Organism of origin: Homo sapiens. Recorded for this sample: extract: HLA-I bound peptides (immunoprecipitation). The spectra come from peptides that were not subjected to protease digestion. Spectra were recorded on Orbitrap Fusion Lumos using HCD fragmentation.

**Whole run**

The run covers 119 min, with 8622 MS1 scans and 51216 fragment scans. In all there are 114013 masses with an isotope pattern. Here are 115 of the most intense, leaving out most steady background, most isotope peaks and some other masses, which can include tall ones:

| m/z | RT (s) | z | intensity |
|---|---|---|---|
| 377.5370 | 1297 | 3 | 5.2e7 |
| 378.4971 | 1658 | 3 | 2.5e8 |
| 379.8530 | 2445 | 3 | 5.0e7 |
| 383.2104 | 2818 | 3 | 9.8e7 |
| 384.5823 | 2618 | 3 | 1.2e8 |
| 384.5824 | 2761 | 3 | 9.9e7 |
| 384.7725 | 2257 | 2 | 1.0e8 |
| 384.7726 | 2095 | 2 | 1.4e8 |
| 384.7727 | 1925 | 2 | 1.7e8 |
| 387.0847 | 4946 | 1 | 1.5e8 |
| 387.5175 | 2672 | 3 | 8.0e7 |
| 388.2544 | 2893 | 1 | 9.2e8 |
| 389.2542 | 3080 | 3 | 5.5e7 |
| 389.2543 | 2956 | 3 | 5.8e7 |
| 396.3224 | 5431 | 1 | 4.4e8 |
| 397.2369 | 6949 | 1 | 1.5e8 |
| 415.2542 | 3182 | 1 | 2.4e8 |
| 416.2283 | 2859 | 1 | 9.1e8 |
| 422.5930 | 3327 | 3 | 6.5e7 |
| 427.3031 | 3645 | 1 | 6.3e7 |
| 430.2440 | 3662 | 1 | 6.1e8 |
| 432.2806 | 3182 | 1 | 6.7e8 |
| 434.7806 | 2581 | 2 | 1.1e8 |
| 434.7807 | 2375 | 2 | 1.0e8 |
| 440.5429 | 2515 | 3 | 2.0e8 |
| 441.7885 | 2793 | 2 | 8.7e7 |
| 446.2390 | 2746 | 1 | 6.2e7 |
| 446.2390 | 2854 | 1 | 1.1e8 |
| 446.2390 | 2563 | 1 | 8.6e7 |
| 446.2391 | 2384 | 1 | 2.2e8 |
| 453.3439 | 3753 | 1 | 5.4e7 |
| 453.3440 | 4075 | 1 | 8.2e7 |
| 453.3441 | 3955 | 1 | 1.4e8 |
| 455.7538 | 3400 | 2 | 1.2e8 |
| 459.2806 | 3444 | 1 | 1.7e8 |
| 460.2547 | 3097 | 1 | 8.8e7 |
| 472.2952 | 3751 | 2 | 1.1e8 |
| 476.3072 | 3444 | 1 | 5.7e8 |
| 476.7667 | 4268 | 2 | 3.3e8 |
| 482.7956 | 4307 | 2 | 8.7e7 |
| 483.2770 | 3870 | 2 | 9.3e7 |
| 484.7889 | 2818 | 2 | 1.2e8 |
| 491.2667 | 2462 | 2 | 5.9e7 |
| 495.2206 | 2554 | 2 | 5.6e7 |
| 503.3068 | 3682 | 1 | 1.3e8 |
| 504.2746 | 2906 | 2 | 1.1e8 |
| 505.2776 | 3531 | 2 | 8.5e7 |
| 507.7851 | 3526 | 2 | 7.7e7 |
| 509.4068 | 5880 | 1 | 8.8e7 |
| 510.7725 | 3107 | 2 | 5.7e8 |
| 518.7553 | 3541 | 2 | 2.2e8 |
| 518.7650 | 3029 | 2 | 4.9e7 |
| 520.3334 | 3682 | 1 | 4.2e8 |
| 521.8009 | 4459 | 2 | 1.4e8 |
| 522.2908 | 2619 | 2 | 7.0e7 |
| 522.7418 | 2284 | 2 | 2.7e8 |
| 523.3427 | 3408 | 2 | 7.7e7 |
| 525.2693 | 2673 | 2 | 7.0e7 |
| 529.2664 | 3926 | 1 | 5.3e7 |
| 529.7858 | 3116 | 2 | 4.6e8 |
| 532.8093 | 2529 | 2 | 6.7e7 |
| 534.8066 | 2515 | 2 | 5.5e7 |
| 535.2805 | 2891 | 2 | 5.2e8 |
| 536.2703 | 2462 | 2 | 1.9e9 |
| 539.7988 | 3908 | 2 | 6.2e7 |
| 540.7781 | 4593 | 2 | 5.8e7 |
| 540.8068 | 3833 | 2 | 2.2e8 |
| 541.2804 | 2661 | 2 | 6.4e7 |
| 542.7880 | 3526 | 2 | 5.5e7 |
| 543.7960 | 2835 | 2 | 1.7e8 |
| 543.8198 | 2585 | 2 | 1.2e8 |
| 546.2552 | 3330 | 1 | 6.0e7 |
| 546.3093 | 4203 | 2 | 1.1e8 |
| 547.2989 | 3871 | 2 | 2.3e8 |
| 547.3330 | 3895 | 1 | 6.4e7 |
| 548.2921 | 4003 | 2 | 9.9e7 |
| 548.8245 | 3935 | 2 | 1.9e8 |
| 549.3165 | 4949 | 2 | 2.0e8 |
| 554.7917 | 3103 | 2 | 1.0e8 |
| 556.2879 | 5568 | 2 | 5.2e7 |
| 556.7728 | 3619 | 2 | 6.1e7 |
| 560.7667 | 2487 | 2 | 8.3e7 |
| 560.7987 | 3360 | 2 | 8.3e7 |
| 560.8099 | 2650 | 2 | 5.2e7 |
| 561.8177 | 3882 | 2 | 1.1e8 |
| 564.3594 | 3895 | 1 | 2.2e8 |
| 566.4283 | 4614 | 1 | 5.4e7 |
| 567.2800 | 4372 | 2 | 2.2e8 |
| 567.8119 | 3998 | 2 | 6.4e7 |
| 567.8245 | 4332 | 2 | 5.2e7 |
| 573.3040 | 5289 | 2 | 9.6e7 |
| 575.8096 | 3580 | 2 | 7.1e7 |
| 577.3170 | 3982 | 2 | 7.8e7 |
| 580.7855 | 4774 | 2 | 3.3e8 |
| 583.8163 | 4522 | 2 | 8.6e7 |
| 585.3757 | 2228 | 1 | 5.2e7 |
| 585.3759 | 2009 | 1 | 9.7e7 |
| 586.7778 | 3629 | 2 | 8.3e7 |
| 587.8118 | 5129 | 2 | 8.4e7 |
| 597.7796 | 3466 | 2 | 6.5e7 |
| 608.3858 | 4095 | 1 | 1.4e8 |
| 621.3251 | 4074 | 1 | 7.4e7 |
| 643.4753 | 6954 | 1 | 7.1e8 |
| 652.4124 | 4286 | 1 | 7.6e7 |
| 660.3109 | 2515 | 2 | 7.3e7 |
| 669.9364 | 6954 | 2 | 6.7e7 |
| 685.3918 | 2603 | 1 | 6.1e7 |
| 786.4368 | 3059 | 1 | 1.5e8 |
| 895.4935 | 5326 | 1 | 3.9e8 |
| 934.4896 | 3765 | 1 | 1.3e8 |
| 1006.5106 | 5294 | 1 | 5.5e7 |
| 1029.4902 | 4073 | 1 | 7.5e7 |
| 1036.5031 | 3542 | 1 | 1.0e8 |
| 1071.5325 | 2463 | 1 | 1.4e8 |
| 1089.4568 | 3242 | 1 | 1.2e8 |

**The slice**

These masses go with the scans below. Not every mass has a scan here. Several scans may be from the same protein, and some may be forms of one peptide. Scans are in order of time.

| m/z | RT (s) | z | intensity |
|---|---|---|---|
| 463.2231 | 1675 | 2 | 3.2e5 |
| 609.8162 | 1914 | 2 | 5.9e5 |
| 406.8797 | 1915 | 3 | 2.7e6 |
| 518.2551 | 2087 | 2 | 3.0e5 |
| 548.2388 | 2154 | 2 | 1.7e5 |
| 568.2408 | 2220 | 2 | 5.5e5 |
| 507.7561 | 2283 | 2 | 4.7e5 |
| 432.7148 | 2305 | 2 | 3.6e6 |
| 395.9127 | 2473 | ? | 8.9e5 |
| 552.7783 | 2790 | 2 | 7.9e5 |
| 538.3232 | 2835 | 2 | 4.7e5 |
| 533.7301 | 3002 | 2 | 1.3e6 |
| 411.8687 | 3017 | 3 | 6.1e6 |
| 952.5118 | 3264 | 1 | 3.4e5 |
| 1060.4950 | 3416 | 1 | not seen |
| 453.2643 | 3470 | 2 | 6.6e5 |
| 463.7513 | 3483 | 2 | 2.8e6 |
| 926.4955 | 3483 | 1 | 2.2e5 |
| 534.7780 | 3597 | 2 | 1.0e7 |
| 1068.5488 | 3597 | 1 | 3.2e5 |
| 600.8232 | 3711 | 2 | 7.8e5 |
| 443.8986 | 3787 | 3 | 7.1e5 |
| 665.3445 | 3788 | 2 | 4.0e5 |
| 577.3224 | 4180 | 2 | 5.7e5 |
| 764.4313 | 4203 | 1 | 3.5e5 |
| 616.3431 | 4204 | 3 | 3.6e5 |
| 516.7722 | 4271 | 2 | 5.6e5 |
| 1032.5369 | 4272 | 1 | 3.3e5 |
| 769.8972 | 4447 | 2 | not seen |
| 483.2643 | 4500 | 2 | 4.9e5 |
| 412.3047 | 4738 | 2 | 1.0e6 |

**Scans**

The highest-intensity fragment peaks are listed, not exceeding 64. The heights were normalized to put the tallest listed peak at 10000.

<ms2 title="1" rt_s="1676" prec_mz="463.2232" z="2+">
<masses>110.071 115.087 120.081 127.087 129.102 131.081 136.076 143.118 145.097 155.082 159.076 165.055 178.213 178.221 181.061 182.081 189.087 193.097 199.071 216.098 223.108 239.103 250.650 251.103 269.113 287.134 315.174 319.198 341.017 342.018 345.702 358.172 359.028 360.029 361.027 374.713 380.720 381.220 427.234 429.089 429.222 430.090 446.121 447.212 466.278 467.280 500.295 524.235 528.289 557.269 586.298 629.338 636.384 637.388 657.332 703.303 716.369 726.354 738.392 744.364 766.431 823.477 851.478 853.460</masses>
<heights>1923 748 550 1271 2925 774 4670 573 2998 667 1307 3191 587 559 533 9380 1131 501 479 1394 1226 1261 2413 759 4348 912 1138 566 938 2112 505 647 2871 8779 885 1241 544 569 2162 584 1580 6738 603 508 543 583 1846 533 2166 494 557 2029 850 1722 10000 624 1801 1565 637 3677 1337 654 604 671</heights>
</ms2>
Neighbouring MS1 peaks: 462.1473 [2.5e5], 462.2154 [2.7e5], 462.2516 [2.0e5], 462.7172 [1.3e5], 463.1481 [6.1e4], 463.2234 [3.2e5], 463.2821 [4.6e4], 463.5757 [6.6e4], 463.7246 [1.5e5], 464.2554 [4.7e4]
Best candidate: ASRNVESY (0.95)
What each peak is: 657.33 [b6], 182.08 [y1], 136.08 [Imm-Y], 269.11 [y2], 744.36 [b7], 528.29 [b5], 629.34 [a6], 500.30 [a5], 716.37 [a7], 429.22 [b4], 726.35 [b7-H2O], 159.08 [b2], 315.17 [b3], 131.08 [a2], 251.10 [y2-H2O]

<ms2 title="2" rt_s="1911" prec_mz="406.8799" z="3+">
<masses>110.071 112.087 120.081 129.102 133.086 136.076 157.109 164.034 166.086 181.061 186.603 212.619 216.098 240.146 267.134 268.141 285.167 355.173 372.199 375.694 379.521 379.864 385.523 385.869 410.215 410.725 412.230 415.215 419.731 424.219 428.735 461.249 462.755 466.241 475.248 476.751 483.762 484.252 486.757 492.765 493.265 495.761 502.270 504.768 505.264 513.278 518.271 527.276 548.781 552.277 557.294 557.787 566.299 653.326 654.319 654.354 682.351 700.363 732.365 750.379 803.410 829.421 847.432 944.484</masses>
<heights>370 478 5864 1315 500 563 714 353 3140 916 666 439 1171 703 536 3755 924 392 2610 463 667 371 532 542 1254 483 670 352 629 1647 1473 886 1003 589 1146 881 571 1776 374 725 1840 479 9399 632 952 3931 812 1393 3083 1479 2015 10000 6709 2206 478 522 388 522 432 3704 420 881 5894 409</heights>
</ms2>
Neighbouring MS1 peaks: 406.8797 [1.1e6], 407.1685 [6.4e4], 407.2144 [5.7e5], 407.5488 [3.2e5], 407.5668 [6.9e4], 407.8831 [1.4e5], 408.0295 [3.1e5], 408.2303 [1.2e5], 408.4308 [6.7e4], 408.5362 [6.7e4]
Best candidate: SQRPPTRETF (0.99)
What each peak is: 557.79 [y9-NH3++], 502.27 [y8++], 566.30 [b5], 847.43 [y7], 120.08 [Imm-F], 750.38 [y6], 166.09 [y1], 372.20 [b3], 653.33 [y5], 557.29 [y9-H2O++], 493.27 [y8-H2O++], 484.25 [PTRE internal], 424.22 [y7++], 552.28 [y4], 527.28 [b9++], 216.10 [b2], 285.17 [QR internal], 829.42 [y7-H2O], 476.75 [b8++], 518.27 [b9-H2O++], 412.23 [b7++], 186.60 [b3++], 267.13 [y2], 112.09 [Imm-R-NH3], 375.69 [y6++], 732.37 [y6-H2O], 355.17 [b3-NH3], 682.35 [PPTRET internal], 415.22 [y7-H2O++]

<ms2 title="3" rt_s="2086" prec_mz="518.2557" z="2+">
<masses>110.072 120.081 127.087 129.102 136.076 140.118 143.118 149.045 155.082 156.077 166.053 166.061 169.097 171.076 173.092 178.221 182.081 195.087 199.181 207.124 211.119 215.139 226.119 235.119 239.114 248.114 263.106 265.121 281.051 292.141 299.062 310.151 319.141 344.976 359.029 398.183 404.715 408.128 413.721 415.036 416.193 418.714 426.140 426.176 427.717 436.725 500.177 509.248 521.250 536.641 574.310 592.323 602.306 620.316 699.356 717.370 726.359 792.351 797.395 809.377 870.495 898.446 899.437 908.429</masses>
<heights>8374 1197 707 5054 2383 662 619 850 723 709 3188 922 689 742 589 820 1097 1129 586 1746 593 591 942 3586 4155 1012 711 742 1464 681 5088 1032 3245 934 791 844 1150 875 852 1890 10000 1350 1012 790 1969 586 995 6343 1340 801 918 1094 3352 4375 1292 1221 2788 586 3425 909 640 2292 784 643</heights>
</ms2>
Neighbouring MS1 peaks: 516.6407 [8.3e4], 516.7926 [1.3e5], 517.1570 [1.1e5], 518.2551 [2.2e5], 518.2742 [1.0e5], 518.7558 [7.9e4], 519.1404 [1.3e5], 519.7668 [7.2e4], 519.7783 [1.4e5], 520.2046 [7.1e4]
Best candidate: HTAPNVPHY (0.99)
What each peak is: 416.19 [y3], 110.07 [Imm-H], 509.25 [p-H2O++], 620.32 [b6], 239.11 [b2], 235.12 [PH internal], 797.40 [y7], 602.31 [b6-H2O], 319.14 [y2], 726.36 [y6], 136.08 [Imm-Y], 898.45 [y8], 427.72 [b8++], 207.12 [PH-CO internal], 418.71 [b8-H2O++], 521.25 [b5], 699.36 [b7-H2O], 717.37 [b7], 182.08 [y1], 592.32 [a6], 310.15 [b3], 398.18 [y3-H2O], 155.08 [TA-H2O internal], 169.10 [AP internal], 292.14 [b3-H2O], 211.12 [a2], 173.09 [TA internal]

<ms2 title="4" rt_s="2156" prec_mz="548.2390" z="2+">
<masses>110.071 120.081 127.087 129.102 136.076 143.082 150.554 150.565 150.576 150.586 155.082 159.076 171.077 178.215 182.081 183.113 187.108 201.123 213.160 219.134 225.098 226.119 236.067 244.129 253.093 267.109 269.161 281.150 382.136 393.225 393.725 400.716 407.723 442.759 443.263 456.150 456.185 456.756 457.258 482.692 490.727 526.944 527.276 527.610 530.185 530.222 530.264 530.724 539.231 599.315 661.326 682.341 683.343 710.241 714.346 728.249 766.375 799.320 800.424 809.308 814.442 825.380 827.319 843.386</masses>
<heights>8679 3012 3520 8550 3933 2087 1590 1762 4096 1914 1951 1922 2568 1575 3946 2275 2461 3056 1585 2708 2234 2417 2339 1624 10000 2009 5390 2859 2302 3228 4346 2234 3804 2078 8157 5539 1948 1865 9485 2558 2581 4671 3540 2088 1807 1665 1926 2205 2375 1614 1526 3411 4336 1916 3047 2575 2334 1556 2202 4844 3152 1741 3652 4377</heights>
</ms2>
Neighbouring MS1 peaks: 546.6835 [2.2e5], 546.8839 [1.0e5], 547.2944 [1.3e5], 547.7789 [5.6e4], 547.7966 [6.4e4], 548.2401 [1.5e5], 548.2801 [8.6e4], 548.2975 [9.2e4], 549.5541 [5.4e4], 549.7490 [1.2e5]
Best candidate: DHEDSGSVHL (0.99)
What each peak is: 253.09 [b2], 110.07 [Imm-H], 269.16 [y2], 809.31 [b8-H2O], 843.39 [y8], 827.32 [b8], 714.35 [y7], 490.73 [y9++], 728.25 [b7], 482.69 [b9++], 226.12 [GSV-H2O internal], 539.23 [p-H2O++], 382.14 [b3], 225.10 [a2], 710.24 [b7-H2O], 825.38 [y8-H2O], 244.13 [GSV internal], 599.32 [y6], 799.32 [a8]

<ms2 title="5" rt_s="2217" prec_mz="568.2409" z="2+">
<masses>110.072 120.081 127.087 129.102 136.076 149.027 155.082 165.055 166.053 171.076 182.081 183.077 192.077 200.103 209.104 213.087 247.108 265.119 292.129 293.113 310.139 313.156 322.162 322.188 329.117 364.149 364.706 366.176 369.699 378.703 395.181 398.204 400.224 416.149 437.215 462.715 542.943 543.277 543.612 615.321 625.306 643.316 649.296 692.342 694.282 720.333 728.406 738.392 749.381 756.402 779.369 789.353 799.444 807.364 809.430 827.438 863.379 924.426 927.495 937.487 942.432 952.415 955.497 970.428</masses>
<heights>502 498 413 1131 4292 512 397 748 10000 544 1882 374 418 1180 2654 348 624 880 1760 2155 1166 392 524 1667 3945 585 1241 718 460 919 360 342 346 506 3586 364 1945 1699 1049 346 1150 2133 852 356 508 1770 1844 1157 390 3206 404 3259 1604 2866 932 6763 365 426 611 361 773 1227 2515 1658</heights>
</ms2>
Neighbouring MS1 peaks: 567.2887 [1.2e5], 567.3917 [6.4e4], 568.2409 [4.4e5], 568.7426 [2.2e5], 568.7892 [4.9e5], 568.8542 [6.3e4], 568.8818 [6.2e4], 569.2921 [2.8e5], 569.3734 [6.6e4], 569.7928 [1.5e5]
Best candidate: AHIDPDASYM[Oxidation] (0.99)
What each peak is: 166.05 [y1], 136.08 [Imm-Y], 329.12 [y2], 437.22 [b4], 789.35 [b8-H2O], 807.36 [b8], 209.10 [b2], 720.33 [b7], 322.19 [b3], 970.43 [b9], 952.42 [b9-H2O], 265.12 [y2-CH4SO], 649.30 [b6], 942.43 [a9], 366.18 [HID internal], 416.15 [y3], 110.07 [Imm-H], 779.37 [a8], 863.38 [y8-CH4SO], 395.18 [b8-H2O++], 692.34 [a7], 213.09 [DP internal]
Probably co-isolated: ETRQQLAQY (2+, m/z 568.79): 182.08 [y1], 310.14 [y2], 643.32 [b5], 756.40 [b6], 827.44 [b7], 955.50 [b8]

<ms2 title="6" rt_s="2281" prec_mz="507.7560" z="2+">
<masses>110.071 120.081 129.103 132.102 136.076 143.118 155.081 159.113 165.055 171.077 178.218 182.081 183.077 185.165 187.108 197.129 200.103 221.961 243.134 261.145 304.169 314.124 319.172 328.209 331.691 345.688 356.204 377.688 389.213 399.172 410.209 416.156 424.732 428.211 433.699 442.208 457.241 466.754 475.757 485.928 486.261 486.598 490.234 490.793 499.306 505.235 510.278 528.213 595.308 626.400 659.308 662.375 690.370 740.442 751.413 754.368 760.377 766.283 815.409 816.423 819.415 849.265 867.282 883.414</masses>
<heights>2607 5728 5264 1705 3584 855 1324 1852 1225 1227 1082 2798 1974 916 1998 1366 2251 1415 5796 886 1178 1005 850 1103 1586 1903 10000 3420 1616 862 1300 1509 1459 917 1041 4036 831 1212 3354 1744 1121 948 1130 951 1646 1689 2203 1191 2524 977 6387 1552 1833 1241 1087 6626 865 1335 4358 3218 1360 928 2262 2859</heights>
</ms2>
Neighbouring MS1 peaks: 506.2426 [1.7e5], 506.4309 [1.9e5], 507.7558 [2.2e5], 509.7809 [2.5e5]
Best candidate: AQRPGPM[Oxidation]EL (0.99)
What each peak is: 356.20 [b3], 754.37 [b7], 659.31 [y6], 243.13 [y2-H2O], 815.41 [y7], 442.21 [b8++], 377.69 [b7++], 475.76 [p-CH4SO++], 883.41 [b8], 595.31 [y6-CH4SO], 200.10 [b2], 510.28 [b5], 183.08 [b2-NH3], 690.37 [b7-CH4SO], 132.10 [y1], 505.24 [y4], 819.42 [b8-CH4SO], 155.08 [PG internal], 528.21 [PGPM[Oxidation]E internal], 304.17 [b6++], 328.21 [a3], 751.41 [y7-CH4SO], 433.70 [b8-NH3++], 261.15 [y2], 399.17 [PGPM[Oxidation] internal]

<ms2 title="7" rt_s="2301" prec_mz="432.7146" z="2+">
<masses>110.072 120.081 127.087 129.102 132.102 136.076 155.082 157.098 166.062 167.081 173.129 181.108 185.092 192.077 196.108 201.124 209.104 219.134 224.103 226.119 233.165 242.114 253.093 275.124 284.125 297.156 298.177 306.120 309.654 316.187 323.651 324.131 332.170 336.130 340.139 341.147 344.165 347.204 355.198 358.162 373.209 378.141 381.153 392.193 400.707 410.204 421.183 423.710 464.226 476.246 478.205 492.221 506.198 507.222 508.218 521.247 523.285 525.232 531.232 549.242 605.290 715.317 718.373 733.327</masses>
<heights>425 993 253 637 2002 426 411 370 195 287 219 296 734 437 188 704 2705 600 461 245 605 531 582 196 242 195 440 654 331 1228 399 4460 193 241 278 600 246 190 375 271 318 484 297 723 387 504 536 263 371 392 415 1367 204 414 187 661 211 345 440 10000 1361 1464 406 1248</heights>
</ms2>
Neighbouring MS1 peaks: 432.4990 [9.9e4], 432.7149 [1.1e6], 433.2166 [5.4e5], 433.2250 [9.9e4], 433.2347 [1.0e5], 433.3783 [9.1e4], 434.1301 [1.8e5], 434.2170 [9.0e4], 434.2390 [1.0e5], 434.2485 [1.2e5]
Best candidate: AHDPAGPSL (0.99)
What each peak is: 549.24 [b6], 324.13 [b3], 209.10 [b2], 132.10 [y1], 715.32 [b8-H2O], 492.22 [b5], 733.33 [b8], 316.19 [y3], 185.09 [PS internal], 201.12 [y2-H2O], 521.25 [a6], 306.12 [b3-H2O], 219.13 [y2], 341.15 [DPAG internal], 253.09 [HD internal], 421.18 [b4], 242.11 [GPS internal], 410.20 [PAGPS internal], 224.10 [GPS-H2O internal], 298.18 [y3-H2O], 531.23 [b6-H2O], 110.07 [Imm-H], 155.08 [GP internal], 323.65 [b7++], 355.20 [y4-H2O], 464.23 [a5], 157.10 [PS-CO internal], 373.21 [y4], 181.11 [a2], 167.08 [PS-H2O internal], 358.16 [b8-H2O++], 423.71 [p-H2O++], 127.09 [GP-CO internal], 226.12 [PAG internal], 284.13 [DPA internal], 523.29 [y6-H2O], 275.12 [b6++]

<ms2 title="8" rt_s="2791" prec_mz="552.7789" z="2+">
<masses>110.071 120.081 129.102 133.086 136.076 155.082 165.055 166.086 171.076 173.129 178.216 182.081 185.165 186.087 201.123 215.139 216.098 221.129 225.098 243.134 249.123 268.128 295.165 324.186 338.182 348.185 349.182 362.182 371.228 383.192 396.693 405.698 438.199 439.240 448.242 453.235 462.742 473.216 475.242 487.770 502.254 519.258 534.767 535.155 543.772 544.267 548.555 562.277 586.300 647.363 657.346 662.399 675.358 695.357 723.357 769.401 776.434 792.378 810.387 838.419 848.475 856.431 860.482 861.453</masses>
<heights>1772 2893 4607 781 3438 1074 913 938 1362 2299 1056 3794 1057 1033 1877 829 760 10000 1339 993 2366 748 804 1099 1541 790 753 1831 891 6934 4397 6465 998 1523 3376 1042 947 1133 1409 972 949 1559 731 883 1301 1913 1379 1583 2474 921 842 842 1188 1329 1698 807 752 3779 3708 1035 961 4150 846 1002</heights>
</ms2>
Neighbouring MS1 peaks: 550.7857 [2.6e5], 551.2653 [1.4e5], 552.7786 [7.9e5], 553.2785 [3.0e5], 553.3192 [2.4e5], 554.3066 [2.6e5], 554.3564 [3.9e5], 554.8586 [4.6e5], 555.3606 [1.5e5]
Best candidate: TFSHIHSIY (0.99)
What each peak is: 221.13 [a2], 405.70 [b7++], 396.69 [b7-H2O++], 856.43 [y7], 182.08 [y1], 792.38 [b7-H2O], 810.39 [b7], 136.08 [Imm-Y], 120.08 [Imm-F], 586.30 [b5], 249.12 [b2], 173.13 [SI-CO internal], 544.27 [p-NH3++], 201.12 [SI internal], 362.18 [b6++], 110.07 [Imm-H], 723.36 [b6], 519.26 [y4], 338.18 [SHI internal], 475.24 [SHIH internal], 225.10 [SH internal], 543.77 [p-H2O++], 473.22 [b4], 453.24 [b8-H2O++], 838.42 [y7-H2O], 502.25 [y8++], 769.40 [y6], 295.17 [y2]

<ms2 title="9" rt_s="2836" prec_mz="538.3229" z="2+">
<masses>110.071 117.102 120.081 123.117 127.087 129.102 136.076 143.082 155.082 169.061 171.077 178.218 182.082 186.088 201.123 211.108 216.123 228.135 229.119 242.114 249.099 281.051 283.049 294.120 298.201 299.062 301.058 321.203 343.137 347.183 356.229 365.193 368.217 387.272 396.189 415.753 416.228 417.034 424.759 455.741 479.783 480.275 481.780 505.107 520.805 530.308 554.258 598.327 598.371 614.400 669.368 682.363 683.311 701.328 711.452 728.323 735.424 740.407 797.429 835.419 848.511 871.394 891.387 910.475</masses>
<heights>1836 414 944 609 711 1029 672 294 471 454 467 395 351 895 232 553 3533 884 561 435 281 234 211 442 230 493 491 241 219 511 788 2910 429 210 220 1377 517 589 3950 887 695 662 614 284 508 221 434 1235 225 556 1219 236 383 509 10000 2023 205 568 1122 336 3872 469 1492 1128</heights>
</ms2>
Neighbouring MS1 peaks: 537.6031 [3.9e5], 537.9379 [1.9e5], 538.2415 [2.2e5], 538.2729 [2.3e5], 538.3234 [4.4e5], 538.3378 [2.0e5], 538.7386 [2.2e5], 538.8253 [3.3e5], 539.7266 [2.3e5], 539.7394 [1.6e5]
Best candidate: VQHPNIVRL (0.99)
What each peak is: 711.45 [y6], 424.76 [y7++], 848.51 [y7], 365.19 [b3], 110.07 [Imm-H], 228.14 [b2], 356.23 [y6++], 480.28 [y8-NH3++], 614.40 [y5], 211.11 [b2-NH3], 347.18 [b3-H2O], 387.27 [y3]

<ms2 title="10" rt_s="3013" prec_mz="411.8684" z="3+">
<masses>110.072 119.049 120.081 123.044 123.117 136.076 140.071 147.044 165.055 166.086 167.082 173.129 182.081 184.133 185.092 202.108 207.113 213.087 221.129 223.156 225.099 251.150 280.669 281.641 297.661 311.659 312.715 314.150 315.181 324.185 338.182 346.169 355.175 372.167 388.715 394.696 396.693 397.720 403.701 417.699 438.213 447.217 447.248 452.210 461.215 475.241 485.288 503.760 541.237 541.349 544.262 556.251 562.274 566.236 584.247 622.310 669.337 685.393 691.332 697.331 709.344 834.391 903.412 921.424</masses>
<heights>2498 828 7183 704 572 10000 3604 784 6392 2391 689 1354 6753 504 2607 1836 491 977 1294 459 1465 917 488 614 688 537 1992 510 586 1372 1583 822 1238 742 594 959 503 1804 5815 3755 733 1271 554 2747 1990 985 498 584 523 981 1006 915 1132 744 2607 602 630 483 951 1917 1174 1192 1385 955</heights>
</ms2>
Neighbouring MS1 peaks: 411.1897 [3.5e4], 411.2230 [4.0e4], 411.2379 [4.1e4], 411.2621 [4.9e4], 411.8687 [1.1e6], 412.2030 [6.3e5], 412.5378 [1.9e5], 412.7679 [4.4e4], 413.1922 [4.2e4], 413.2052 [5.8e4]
Best candidate: ETFSHIHSIY (0.60)
What each peak is: 136.08 [Imm-Y], 120.08 [Imm-F], 182.08 [y1], 417.70 [b7-H2O++], 584.25 [b5-H2O], 110.07 [Imm-H], 461.22 [b8-H2O++], 697.33 [b6-H2O], 338.18 [SHI internal], 834.39 [b7-H2O], 475.24 [SHIH internal], 213.09 [b2-H2O], 921.42 [b8-H2O], 372.17 [FSH internal]

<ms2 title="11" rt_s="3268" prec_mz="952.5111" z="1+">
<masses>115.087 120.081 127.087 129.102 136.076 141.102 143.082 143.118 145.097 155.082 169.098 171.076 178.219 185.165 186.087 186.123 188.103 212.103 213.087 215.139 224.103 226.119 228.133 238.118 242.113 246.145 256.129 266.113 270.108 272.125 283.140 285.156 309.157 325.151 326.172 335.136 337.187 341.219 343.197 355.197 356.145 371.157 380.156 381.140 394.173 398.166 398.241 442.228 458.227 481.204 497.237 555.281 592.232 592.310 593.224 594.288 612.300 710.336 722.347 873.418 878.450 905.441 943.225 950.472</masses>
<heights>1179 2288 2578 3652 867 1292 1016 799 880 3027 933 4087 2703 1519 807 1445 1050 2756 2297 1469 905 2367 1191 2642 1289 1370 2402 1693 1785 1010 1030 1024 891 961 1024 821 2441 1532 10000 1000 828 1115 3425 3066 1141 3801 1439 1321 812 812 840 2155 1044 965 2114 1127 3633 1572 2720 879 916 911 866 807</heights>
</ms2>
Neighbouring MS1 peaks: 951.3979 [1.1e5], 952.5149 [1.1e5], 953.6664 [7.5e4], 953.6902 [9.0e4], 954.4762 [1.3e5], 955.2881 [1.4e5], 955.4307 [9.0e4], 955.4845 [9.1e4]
Best candidate: IVQGPDPNL (0.99)
What each peak is: 343.20 [y3], 398.17 [QGPD internal], 612.30 [y6], 722.35 [y7-H2O], 555.28 [y5], 270.11 [GPD internal], 341.22 [b3], 185.17 [a2], 398.24 [b4], 246.15 [y2], 228.13 [y2-H2O], 594.29 [y6-H2O], 283.14 [QGP internal], 285.16 [VQG internal], 592.31 [b6-H2O], 458.23 [y4]

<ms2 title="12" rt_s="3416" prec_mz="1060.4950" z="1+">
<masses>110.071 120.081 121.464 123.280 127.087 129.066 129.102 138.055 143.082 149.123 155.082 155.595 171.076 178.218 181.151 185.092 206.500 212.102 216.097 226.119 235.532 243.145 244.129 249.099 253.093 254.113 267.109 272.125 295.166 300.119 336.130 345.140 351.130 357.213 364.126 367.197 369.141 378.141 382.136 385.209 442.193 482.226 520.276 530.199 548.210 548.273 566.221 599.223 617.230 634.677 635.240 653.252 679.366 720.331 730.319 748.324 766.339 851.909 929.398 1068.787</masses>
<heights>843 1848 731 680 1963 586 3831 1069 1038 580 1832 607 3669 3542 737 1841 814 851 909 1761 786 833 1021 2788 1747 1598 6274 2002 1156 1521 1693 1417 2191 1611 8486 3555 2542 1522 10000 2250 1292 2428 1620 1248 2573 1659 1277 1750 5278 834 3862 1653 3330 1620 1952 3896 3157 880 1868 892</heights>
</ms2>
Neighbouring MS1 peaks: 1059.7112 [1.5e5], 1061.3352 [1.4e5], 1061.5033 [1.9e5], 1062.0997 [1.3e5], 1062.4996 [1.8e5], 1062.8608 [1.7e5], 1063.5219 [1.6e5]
Best candidate: EHDPSSIYL (0.99)
What each peak is: 382.14 [b3], 267.11 [b2], 748.32 [b7-H2O], 635.24 [b6-H2O], 679.37 [y6], 766.34 [b7], 548.21 [b5-H2O], 385.21 [PSSI internal], 272.13 [PSS internal], 929.40 [b8], 548.27 [PSSIY internal], 653.25 [b6], 254.11 [PSS-H2O internal], 300.12 [DPS internal], 566.22 [b5], 295.17 [y2], 110.07 [Imm-H]

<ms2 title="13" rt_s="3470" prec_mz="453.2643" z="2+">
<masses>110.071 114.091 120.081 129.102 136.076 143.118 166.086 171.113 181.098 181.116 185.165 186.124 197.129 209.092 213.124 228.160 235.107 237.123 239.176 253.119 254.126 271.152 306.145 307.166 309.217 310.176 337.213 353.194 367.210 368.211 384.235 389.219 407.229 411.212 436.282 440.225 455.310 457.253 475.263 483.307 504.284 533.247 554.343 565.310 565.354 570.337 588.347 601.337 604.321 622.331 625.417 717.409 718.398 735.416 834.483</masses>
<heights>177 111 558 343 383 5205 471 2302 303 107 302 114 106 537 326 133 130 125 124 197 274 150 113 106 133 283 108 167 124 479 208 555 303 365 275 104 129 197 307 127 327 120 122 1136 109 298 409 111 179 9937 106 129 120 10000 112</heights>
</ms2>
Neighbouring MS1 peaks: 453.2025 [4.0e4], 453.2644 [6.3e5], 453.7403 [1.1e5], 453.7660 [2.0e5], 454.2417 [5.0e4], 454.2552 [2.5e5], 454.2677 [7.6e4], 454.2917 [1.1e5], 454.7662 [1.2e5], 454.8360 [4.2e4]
Best candidate: AVIGGRVSF (0.99)
What each peak is: 735.42 [y7], 622.33 [y6], 143.12 [a2], 171.11 [b2], 565.31 [y5], 120.08 [Imm-F], 368.21 [y7++], 166.09 [y1], 384.24 [IGGR internal], 253.12 [y2], 604.32 [y6-H2O], 271.15 [GGR internal], 235.11 [y2-H2O], 717.41 [y7-H2O], 554.34 [b6], 834.48 [y8]

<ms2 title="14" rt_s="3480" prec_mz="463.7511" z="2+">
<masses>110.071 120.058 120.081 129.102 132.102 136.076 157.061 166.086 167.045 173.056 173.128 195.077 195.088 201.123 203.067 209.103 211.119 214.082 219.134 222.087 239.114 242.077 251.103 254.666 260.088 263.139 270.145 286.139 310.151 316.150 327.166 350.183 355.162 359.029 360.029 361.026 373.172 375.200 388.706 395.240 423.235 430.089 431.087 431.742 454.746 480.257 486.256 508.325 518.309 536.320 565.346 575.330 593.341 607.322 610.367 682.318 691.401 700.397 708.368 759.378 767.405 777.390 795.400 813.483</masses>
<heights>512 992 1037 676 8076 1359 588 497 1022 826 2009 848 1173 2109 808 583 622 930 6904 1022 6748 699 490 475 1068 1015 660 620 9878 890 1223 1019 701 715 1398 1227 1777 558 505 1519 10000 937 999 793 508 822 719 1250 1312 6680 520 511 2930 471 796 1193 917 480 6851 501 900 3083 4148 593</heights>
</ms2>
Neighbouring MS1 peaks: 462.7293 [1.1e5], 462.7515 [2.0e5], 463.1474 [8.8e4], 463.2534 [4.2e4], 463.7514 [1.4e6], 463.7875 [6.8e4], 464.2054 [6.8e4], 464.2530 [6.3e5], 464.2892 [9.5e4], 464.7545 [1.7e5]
Best candidate: THALLGDSL (0.99)
What each peak is: 423.24 [b4], 310.15 [b3], 132.10 [y1], 219.13 [y2], 708.37 [b7], 239.11 [b2], 536.32 [b5], 795.40 [b8], 777.39 [b8-H2O], 593.34 [b6], 201.12 [y2-H2O], 373.17 [y4-H2O], 395.24 [a4], 518.31 [b5-H2O], 508.33 [a5], 260.09 [GDS internal], 767.41 [a8], 316.15 [y3-H2O], 173.06 [GD internal], 203.07 [DS internal], 486.26 [y5-H2O], 242.08 [GDS-H2O internal], 211.12 [a2], 286.14 [LGD internal], 209.10 [HA internal], 565.35 [a6], 110.07 [Imm-H], 575.33 [b6-H2O], 454.75 [p-H2O++]

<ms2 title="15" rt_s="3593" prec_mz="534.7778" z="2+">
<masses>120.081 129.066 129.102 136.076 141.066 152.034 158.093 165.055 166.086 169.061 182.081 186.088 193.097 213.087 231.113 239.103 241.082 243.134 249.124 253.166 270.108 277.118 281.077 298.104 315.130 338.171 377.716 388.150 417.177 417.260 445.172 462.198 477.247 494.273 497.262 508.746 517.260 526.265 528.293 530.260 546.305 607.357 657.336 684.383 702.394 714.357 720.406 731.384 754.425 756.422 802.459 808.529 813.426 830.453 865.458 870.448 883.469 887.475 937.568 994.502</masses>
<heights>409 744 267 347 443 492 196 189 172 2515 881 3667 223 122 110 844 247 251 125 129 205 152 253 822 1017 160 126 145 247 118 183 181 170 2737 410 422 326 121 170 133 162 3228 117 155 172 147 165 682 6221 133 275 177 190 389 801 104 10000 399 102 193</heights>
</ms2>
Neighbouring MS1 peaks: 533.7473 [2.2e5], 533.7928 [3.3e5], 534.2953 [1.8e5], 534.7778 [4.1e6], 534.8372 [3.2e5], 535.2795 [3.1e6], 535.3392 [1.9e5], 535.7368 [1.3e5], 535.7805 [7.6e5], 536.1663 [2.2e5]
Best candidate: GQEFIRVGY (0.99)
What each peak is: 883.47 [y7], 754.43 [y6], 186.09 [b2], 607.36 [y5], 494.27 [y4], 169.06 [b2-NH3], 315.13 [b3], 182.08 [y1], 239.10 [y2], 298.10 [b3-NH3], 865.46 [y7-H2O], 731.38 [b6], 497.26 [y8-H2O++], 120.08 [Imm-F], 887.48 [b8], 830.45 [b7], 136.08 [Imm-Y], 802.46 [a7], 158.09 [a2], 994.50 [y8-NH3], 813.43 [b7-NH3], 445.17 [b4-NH3], 462.20 [b4], 477.25 [y4-NH3], 546.31 [EFIR internal], 338.17 [y3], 277.12 [EF internal], 714.36 [b6-NH3], 377.72 [y6++], 249.12 [EF-CO internal], 526.27 [p-NH3++], 417.26 [FIR internal], 870.45 [b8-NH3]

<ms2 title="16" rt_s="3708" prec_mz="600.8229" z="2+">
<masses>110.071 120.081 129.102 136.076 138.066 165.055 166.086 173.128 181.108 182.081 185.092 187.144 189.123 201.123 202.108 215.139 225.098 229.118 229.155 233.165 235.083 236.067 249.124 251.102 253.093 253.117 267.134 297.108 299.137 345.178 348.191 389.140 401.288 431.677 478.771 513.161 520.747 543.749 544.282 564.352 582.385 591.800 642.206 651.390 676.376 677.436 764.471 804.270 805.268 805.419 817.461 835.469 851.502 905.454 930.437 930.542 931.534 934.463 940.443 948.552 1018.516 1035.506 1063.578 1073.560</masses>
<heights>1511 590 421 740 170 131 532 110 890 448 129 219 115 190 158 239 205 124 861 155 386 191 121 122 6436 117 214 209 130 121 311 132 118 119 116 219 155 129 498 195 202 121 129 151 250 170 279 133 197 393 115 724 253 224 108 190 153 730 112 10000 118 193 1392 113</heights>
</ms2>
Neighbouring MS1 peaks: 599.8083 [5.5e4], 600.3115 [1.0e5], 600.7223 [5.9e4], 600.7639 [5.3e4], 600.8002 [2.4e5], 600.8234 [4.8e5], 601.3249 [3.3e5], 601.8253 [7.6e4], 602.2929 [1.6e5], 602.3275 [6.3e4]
Best candidate: HDPSSIYLRI (0.99)
What each peak is: 948.55 [y8], 253.09 [b2], 110.07 [Imm-H], 1063.58 [y9], 136.08 [Imm-Y], 235.08 [b2-H2O], 764.47 [y6], 851.50 [y7], 225.10 [a2], 564.35 [y4], 201.12 [SI internal], 930.54 [y8-H2O], 677.44 [y5], 931.53 [y8-NH3], 185.09 [PS internal], 401.29 [y3], 173.13 [SI-CO internal]

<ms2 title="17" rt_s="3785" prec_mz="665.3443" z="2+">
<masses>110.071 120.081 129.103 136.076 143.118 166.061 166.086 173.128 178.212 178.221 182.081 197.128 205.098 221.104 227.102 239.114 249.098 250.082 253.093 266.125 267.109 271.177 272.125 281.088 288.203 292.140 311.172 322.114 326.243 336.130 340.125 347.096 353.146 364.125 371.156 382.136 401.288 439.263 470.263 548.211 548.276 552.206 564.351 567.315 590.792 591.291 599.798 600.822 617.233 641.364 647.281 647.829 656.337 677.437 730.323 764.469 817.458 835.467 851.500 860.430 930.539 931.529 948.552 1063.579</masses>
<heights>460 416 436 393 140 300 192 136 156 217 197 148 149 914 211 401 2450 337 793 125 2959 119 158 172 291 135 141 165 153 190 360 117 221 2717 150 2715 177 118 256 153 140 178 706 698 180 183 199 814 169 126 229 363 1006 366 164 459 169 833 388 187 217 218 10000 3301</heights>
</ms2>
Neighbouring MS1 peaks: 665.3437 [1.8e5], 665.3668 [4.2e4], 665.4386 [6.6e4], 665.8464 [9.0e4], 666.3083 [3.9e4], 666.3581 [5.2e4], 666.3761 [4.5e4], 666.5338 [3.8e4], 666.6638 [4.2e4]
Against scan 16, this peptide measures about 129.04 Da heavier. Shared peaks include that scan's y3, y4, y5, y6, y7, y8 and y9. Shifted by that mass: scan 16's b2 to 382.14 (b3 here).
Best candidate: EHDPSSIYLRI (0.99)
What each peak is: 948.55 [y8], 1063.58 [y9], 267.11 [b2], 364.13 [b3-H2O], 382.14 [b3], 249.10 [b2-H2O], 656.34 [p-H2O++], 600.82 [y10++], 253.09 [HD internal], 564.35 [y4], 110.07 [Imm-H], 764.47 [y6], 239.11 [a2], 136.08 [Imm-Y], 851.50 [y7], 677.44 [y5], 288.20 [y2], 931.53 [y8-NH3], 930.54 [y8-H2O], 599.80 [b10++], 591.29 [b10-H2O++ iso1], 590.79 [b10-H2O++], 401.29 [y3], 272.13 [PSS internal], 548.21 [b5-H2O], 548.28 [PSSIY internal], 271.18 [y2-NH3]

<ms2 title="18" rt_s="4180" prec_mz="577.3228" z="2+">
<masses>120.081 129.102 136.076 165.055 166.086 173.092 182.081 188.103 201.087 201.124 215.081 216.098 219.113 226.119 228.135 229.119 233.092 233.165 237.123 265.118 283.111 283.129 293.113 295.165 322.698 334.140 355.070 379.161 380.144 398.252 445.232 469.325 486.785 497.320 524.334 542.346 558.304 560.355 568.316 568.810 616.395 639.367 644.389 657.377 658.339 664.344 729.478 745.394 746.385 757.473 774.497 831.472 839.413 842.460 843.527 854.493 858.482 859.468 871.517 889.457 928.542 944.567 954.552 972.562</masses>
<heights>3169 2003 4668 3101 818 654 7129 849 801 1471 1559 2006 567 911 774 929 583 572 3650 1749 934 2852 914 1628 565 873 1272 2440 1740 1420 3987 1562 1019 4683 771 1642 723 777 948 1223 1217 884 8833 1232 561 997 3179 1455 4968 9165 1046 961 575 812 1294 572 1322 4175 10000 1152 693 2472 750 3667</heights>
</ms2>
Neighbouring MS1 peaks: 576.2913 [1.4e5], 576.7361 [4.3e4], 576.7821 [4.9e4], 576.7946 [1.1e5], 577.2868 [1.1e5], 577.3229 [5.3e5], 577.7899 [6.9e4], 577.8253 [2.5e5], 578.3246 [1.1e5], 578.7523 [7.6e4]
Best candidate: RLQVFLNTY (0.99)
What each peak is: 871.52 [b7], 757.47 [b6], 644.39 [b5], 182.08 [y1], 497.32 [b4], 136.08 [Imm-Y], 972.56 [b8], 729.48 [a6], 120.08 [Imm-F], 283.13 [y2], 944.57 [a8], 379.16 [y3-H2O], 216.10 [NT internal], 265.12 [y2-H2O], 380.14 [y3-NH3], 469.33 [a4], 398.25 [b3], 568.81 [p-NH3++], 616.40 [a5], 486.79 [b8++], 568.32 [p-H2O++], 188.10 [NT-CO internal], 228.14 [QV internal], 954.55 [b8-H2O], 854.49 [b7-NH3], 322.70 [b5++]

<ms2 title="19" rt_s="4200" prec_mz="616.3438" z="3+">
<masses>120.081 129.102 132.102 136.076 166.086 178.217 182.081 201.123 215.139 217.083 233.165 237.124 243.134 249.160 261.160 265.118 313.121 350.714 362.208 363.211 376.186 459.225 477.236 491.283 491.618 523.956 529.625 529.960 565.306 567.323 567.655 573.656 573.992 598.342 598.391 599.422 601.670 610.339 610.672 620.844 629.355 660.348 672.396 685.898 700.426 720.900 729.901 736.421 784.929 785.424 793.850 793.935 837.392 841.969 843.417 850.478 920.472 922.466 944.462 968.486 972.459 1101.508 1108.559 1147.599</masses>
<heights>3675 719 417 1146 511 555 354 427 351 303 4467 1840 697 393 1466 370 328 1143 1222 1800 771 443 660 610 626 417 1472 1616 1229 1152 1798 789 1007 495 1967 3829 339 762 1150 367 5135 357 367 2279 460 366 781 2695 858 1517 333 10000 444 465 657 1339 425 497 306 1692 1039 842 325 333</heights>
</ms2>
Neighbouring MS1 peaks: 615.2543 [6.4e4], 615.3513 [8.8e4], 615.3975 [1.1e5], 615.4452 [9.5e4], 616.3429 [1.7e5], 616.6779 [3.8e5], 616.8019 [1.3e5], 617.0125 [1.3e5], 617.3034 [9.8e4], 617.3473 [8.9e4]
Best candidate: FLDTIKSNLDRALGRQ (0.90)
What each peak is: 793.94 [y14++], 629.36 [y11++], 233.17 [a2], 120.08 [Imm-F], 736.42 [y13++], 685.90 [y12++], 567.66 [y15+++ iso1], 529.96 [y14+++ iso1], 785.42 [y14-NH3++], 529.63 [y14+++], 261.16 [b2], 850.48 [y15++], 565.31 [y10++], 567.32 [y15+++], 610.67 [p-NH3+++], 350.71 [y6++], 784.93 [y14-H2O++], 376.19 [b3], 610.34 [p-H2O+++], 477.24 [b4], 491.62 [y13+++ iso1], 491.28 [y13+++], 841.97 [b15-H2O++], 700.43 [y6], 459.23 [b4-H2O], 620.84 [y11-NH3++], 215.14 [TI internal], 1147.60 [b10], 217.08 [DT internal]

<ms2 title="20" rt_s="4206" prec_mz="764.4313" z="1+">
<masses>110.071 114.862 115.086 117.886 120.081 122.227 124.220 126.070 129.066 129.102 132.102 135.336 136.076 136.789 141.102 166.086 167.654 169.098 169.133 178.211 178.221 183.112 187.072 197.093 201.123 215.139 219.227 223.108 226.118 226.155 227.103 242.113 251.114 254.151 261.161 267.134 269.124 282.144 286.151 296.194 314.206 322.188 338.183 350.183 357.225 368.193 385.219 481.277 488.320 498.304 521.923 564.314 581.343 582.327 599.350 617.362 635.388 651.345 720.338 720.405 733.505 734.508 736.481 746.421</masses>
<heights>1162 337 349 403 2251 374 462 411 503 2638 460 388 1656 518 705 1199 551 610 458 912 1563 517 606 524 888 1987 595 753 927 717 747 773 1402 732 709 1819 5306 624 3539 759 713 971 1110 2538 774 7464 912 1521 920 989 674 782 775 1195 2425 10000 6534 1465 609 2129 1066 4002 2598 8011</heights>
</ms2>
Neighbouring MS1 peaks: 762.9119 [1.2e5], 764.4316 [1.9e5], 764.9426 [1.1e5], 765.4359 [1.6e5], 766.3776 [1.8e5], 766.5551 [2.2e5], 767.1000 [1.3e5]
Best candidate: QKAGITF (0.40) / KALNATF (0.30) / GAKAGLTF (0.05)
The evidence is split between these peptides.
What each peak is, taking the likeliest candidate: 746.42 [p-H2O], 368.19 [b4-NH3], 599.35 [b6], 120.08 [Imm-F], 267.13 [y2], 481.28 [b5-NH3], 166.09 [y1], 582.33 [b6-NH3], 498.30 [b5], 385.22 [b4], 581.34 [b6-H2O], 357.23 [a4]

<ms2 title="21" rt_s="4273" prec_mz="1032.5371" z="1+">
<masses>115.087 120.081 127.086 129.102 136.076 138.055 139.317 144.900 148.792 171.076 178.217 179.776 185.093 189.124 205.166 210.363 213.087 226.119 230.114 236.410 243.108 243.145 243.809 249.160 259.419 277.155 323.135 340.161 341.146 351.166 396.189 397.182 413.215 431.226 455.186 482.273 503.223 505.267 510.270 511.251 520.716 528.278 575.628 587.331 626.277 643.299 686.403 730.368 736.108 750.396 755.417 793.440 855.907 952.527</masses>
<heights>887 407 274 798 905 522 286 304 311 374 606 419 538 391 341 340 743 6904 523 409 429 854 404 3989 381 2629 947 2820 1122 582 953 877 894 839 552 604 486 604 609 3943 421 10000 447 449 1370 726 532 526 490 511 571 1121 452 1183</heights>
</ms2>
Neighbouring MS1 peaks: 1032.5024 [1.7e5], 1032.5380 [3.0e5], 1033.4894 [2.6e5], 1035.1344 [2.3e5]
Best candidate: YIIDPQNGL (0.99)
What each peak is: 528.28 [y5], 226.12 [PQ internal], 249.16 [a2], 511.25 [y5-NH3], 340.16 [PQN internal], 277.16 [b2], 626.28 [y6-NH3], 341.15 [DPQ internal], 136.08 [Imm-Y], 413.22 [y4-H2O], 397.18 [PQNG internal], 431.23 [y4], 213.09 [DP internal], 643.30 [y6], 505.27 [b4], 455.19 [DPQN internal], 185.09 [DP-CO internal], 243.11 [QN internal], 189.12 [y2]

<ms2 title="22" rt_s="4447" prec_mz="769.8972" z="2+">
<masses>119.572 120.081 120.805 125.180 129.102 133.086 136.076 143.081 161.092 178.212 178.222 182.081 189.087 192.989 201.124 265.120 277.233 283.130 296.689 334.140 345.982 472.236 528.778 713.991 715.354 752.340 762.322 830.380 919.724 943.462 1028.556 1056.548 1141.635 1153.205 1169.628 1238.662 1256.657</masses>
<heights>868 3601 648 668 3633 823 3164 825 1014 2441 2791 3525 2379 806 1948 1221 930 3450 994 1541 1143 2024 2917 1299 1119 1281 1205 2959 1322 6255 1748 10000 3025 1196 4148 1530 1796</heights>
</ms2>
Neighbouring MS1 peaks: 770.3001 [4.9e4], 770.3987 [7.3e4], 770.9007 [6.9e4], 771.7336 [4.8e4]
Best candidate: FQARPDDLLISTY (0.99)
What each peak is: 1056.55 [b9], 943.46 [b8], 1169.63 [b10], 120.08 [Imm-F], 182.08 [y1], 283.13 [y2], 136.08 [Imm-Y], 1141.64 [a10], 830.38 [b7], 528.78 [b9++], 189.09 [ST internal], 472.24 [b8++], 201.12 [IS internal], 1256.66 [b11], 1028.56 [a9], 1238.66 [b11-H2O], 265.12 [y2-H2O], 715.35 [b6], 161.09 [ST-CO internal]

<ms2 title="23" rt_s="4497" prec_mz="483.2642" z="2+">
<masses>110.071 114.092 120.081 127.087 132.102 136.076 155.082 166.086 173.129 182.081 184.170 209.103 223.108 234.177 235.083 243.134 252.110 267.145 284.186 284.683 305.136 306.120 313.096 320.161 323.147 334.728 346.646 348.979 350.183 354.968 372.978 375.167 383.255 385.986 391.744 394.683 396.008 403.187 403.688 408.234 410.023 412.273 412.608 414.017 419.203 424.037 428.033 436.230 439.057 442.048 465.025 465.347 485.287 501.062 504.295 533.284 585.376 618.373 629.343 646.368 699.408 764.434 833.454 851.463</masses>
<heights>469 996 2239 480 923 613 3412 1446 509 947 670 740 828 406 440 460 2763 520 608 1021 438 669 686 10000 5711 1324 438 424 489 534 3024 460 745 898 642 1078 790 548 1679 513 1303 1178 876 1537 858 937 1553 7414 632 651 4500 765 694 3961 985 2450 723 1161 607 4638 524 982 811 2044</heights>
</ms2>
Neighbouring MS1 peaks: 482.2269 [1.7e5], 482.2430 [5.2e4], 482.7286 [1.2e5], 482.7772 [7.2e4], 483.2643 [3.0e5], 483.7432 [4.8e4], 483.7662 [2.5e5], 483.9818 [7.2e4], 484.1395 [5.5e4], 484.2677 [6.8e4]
Best candidate: NHALPLPGF (0.99)
What each peak is: 320.16 [y3], 436.23 [b4], 323.15 [b3], 646.37 [b6], 155.08 [PG internal], 252.11 [b2], 533.28 [b5], 120.08 [Imm-F], 166.09 [y1], 618.37 [a6], 419.20 [b4-NH3], 223.11 [y2], 209.10 [HA internal], 306.12 [b3-NH3], 629.34 [b6-NH3], 267.15 [b5++], 408.23 [a4], 127.09 [PG-CO internal], 110.07 [Imm-H], 235.08 [b2-NH3], 305.14 [b3-H2O]

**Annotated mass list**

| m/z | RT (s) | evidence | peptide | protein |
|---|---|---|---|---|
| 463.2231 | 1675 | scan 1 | ASRNVESY | RPN1 |
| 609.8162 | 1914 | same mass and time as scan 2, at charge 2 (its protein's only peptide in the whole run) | SQRPPTRETF | PIK3AP1 (rests on one peptide) |
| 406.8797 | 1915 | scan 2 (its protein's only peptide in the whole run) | SQRPPTRETF | PIK3AP1 (rests on one peptide) |
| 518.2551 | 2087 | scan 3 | HTAPNVPHY | METAP1 |
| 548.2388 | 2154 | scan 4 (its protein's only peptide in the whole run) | DHEDSGSVHL | MEIS3P1 (or a close relative) (rests on one peptide) |
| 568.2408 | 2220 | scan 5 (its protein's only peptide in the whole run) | AHIDPDASYM[Oxidation] | MLST8 (rests on one peptide) |
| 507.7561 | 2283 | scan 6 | AQRPGPM[Oxidation]EL | MRTFB (or a close relative) |
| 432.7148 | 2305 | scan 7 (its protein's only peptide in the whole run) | AHDPAGPSL | ZNF703 (rests on one peptide) |
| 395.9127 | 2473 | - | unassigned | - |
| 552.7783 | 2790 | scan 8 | TFSHIHSIY | G6PC1 |
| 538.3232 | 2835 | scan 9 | VQHPNIVRL | SNRK |
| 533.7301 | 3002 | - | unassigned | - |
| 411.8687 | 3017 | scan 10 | ETFSHIHSIY (uncertain) | G6PC1, if the peptide is right |
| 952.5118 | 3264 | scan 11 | IVQGPDPNL | OCIAD1 |
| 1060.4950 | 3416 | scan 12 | EHDPSSIYL | HEATR5B |
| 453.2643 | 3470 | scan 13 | AVIGGRVSF | XPO7 |
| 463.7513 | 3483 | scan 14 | THALLGDSL | MCMBP |
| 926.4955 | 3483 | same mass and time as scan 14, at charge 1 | THALLGDSL | MCMBP |
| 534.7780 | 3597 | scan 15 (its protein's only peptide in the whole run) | GQEFIRVGY | ASF1B (or a close relative) (rests on one peptide) |
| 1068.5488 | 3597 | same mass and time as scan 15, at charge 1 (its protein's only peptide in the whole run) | GQEFIRVGY | ASF1B (or a close relative) (rests on one peptide) |
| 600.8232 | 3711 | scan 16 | HDPSSIYLRI | HEATR5B |
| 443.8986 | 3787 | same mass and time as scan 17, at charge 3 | EHDPSSIYLRI | HEATR5B |
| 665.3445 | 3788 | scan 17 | EHDPSSIYLRI | HEATR5B |
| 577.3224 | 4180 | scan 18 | RLQVFLNTY | PHKB |
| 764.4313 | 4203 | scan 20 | QKAGITF (only a guess) | - |
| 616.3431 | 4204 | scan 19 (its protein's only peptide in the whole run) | FLDTIKSNLDRALGRQ | IDH2 (rests on one peptide) |
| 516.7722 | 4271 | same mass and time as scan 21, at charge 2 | YIIDPQNGL | SNRK |
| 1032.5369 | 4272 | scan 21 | YIIDPQNGL | SNRK |
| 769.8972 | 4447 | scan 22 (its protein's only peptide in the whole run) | FQARPDDLLISTY | SULT1A1 (or a close relative) (rests on one peptide) |
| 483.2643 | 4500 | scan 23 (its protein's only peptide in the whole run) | NHALPLPGF | SLC35B4 (rests on one peptide) |
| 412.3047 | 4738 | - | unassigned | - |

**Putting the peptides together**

- Scans 9 and 21: 2 peptides of SNF-related serine/threonine-protein kinase (SNRK, Q9NRH2). These scans cover residues 70-78 and 664-672 of its 765 residues.
- Scans 12, 16 and 17: 3 peptides of HEAT repeat-containing protein 5B (HEATR5B, Q9P2D3). These scans cover residues 754-764 of its 2071 residues.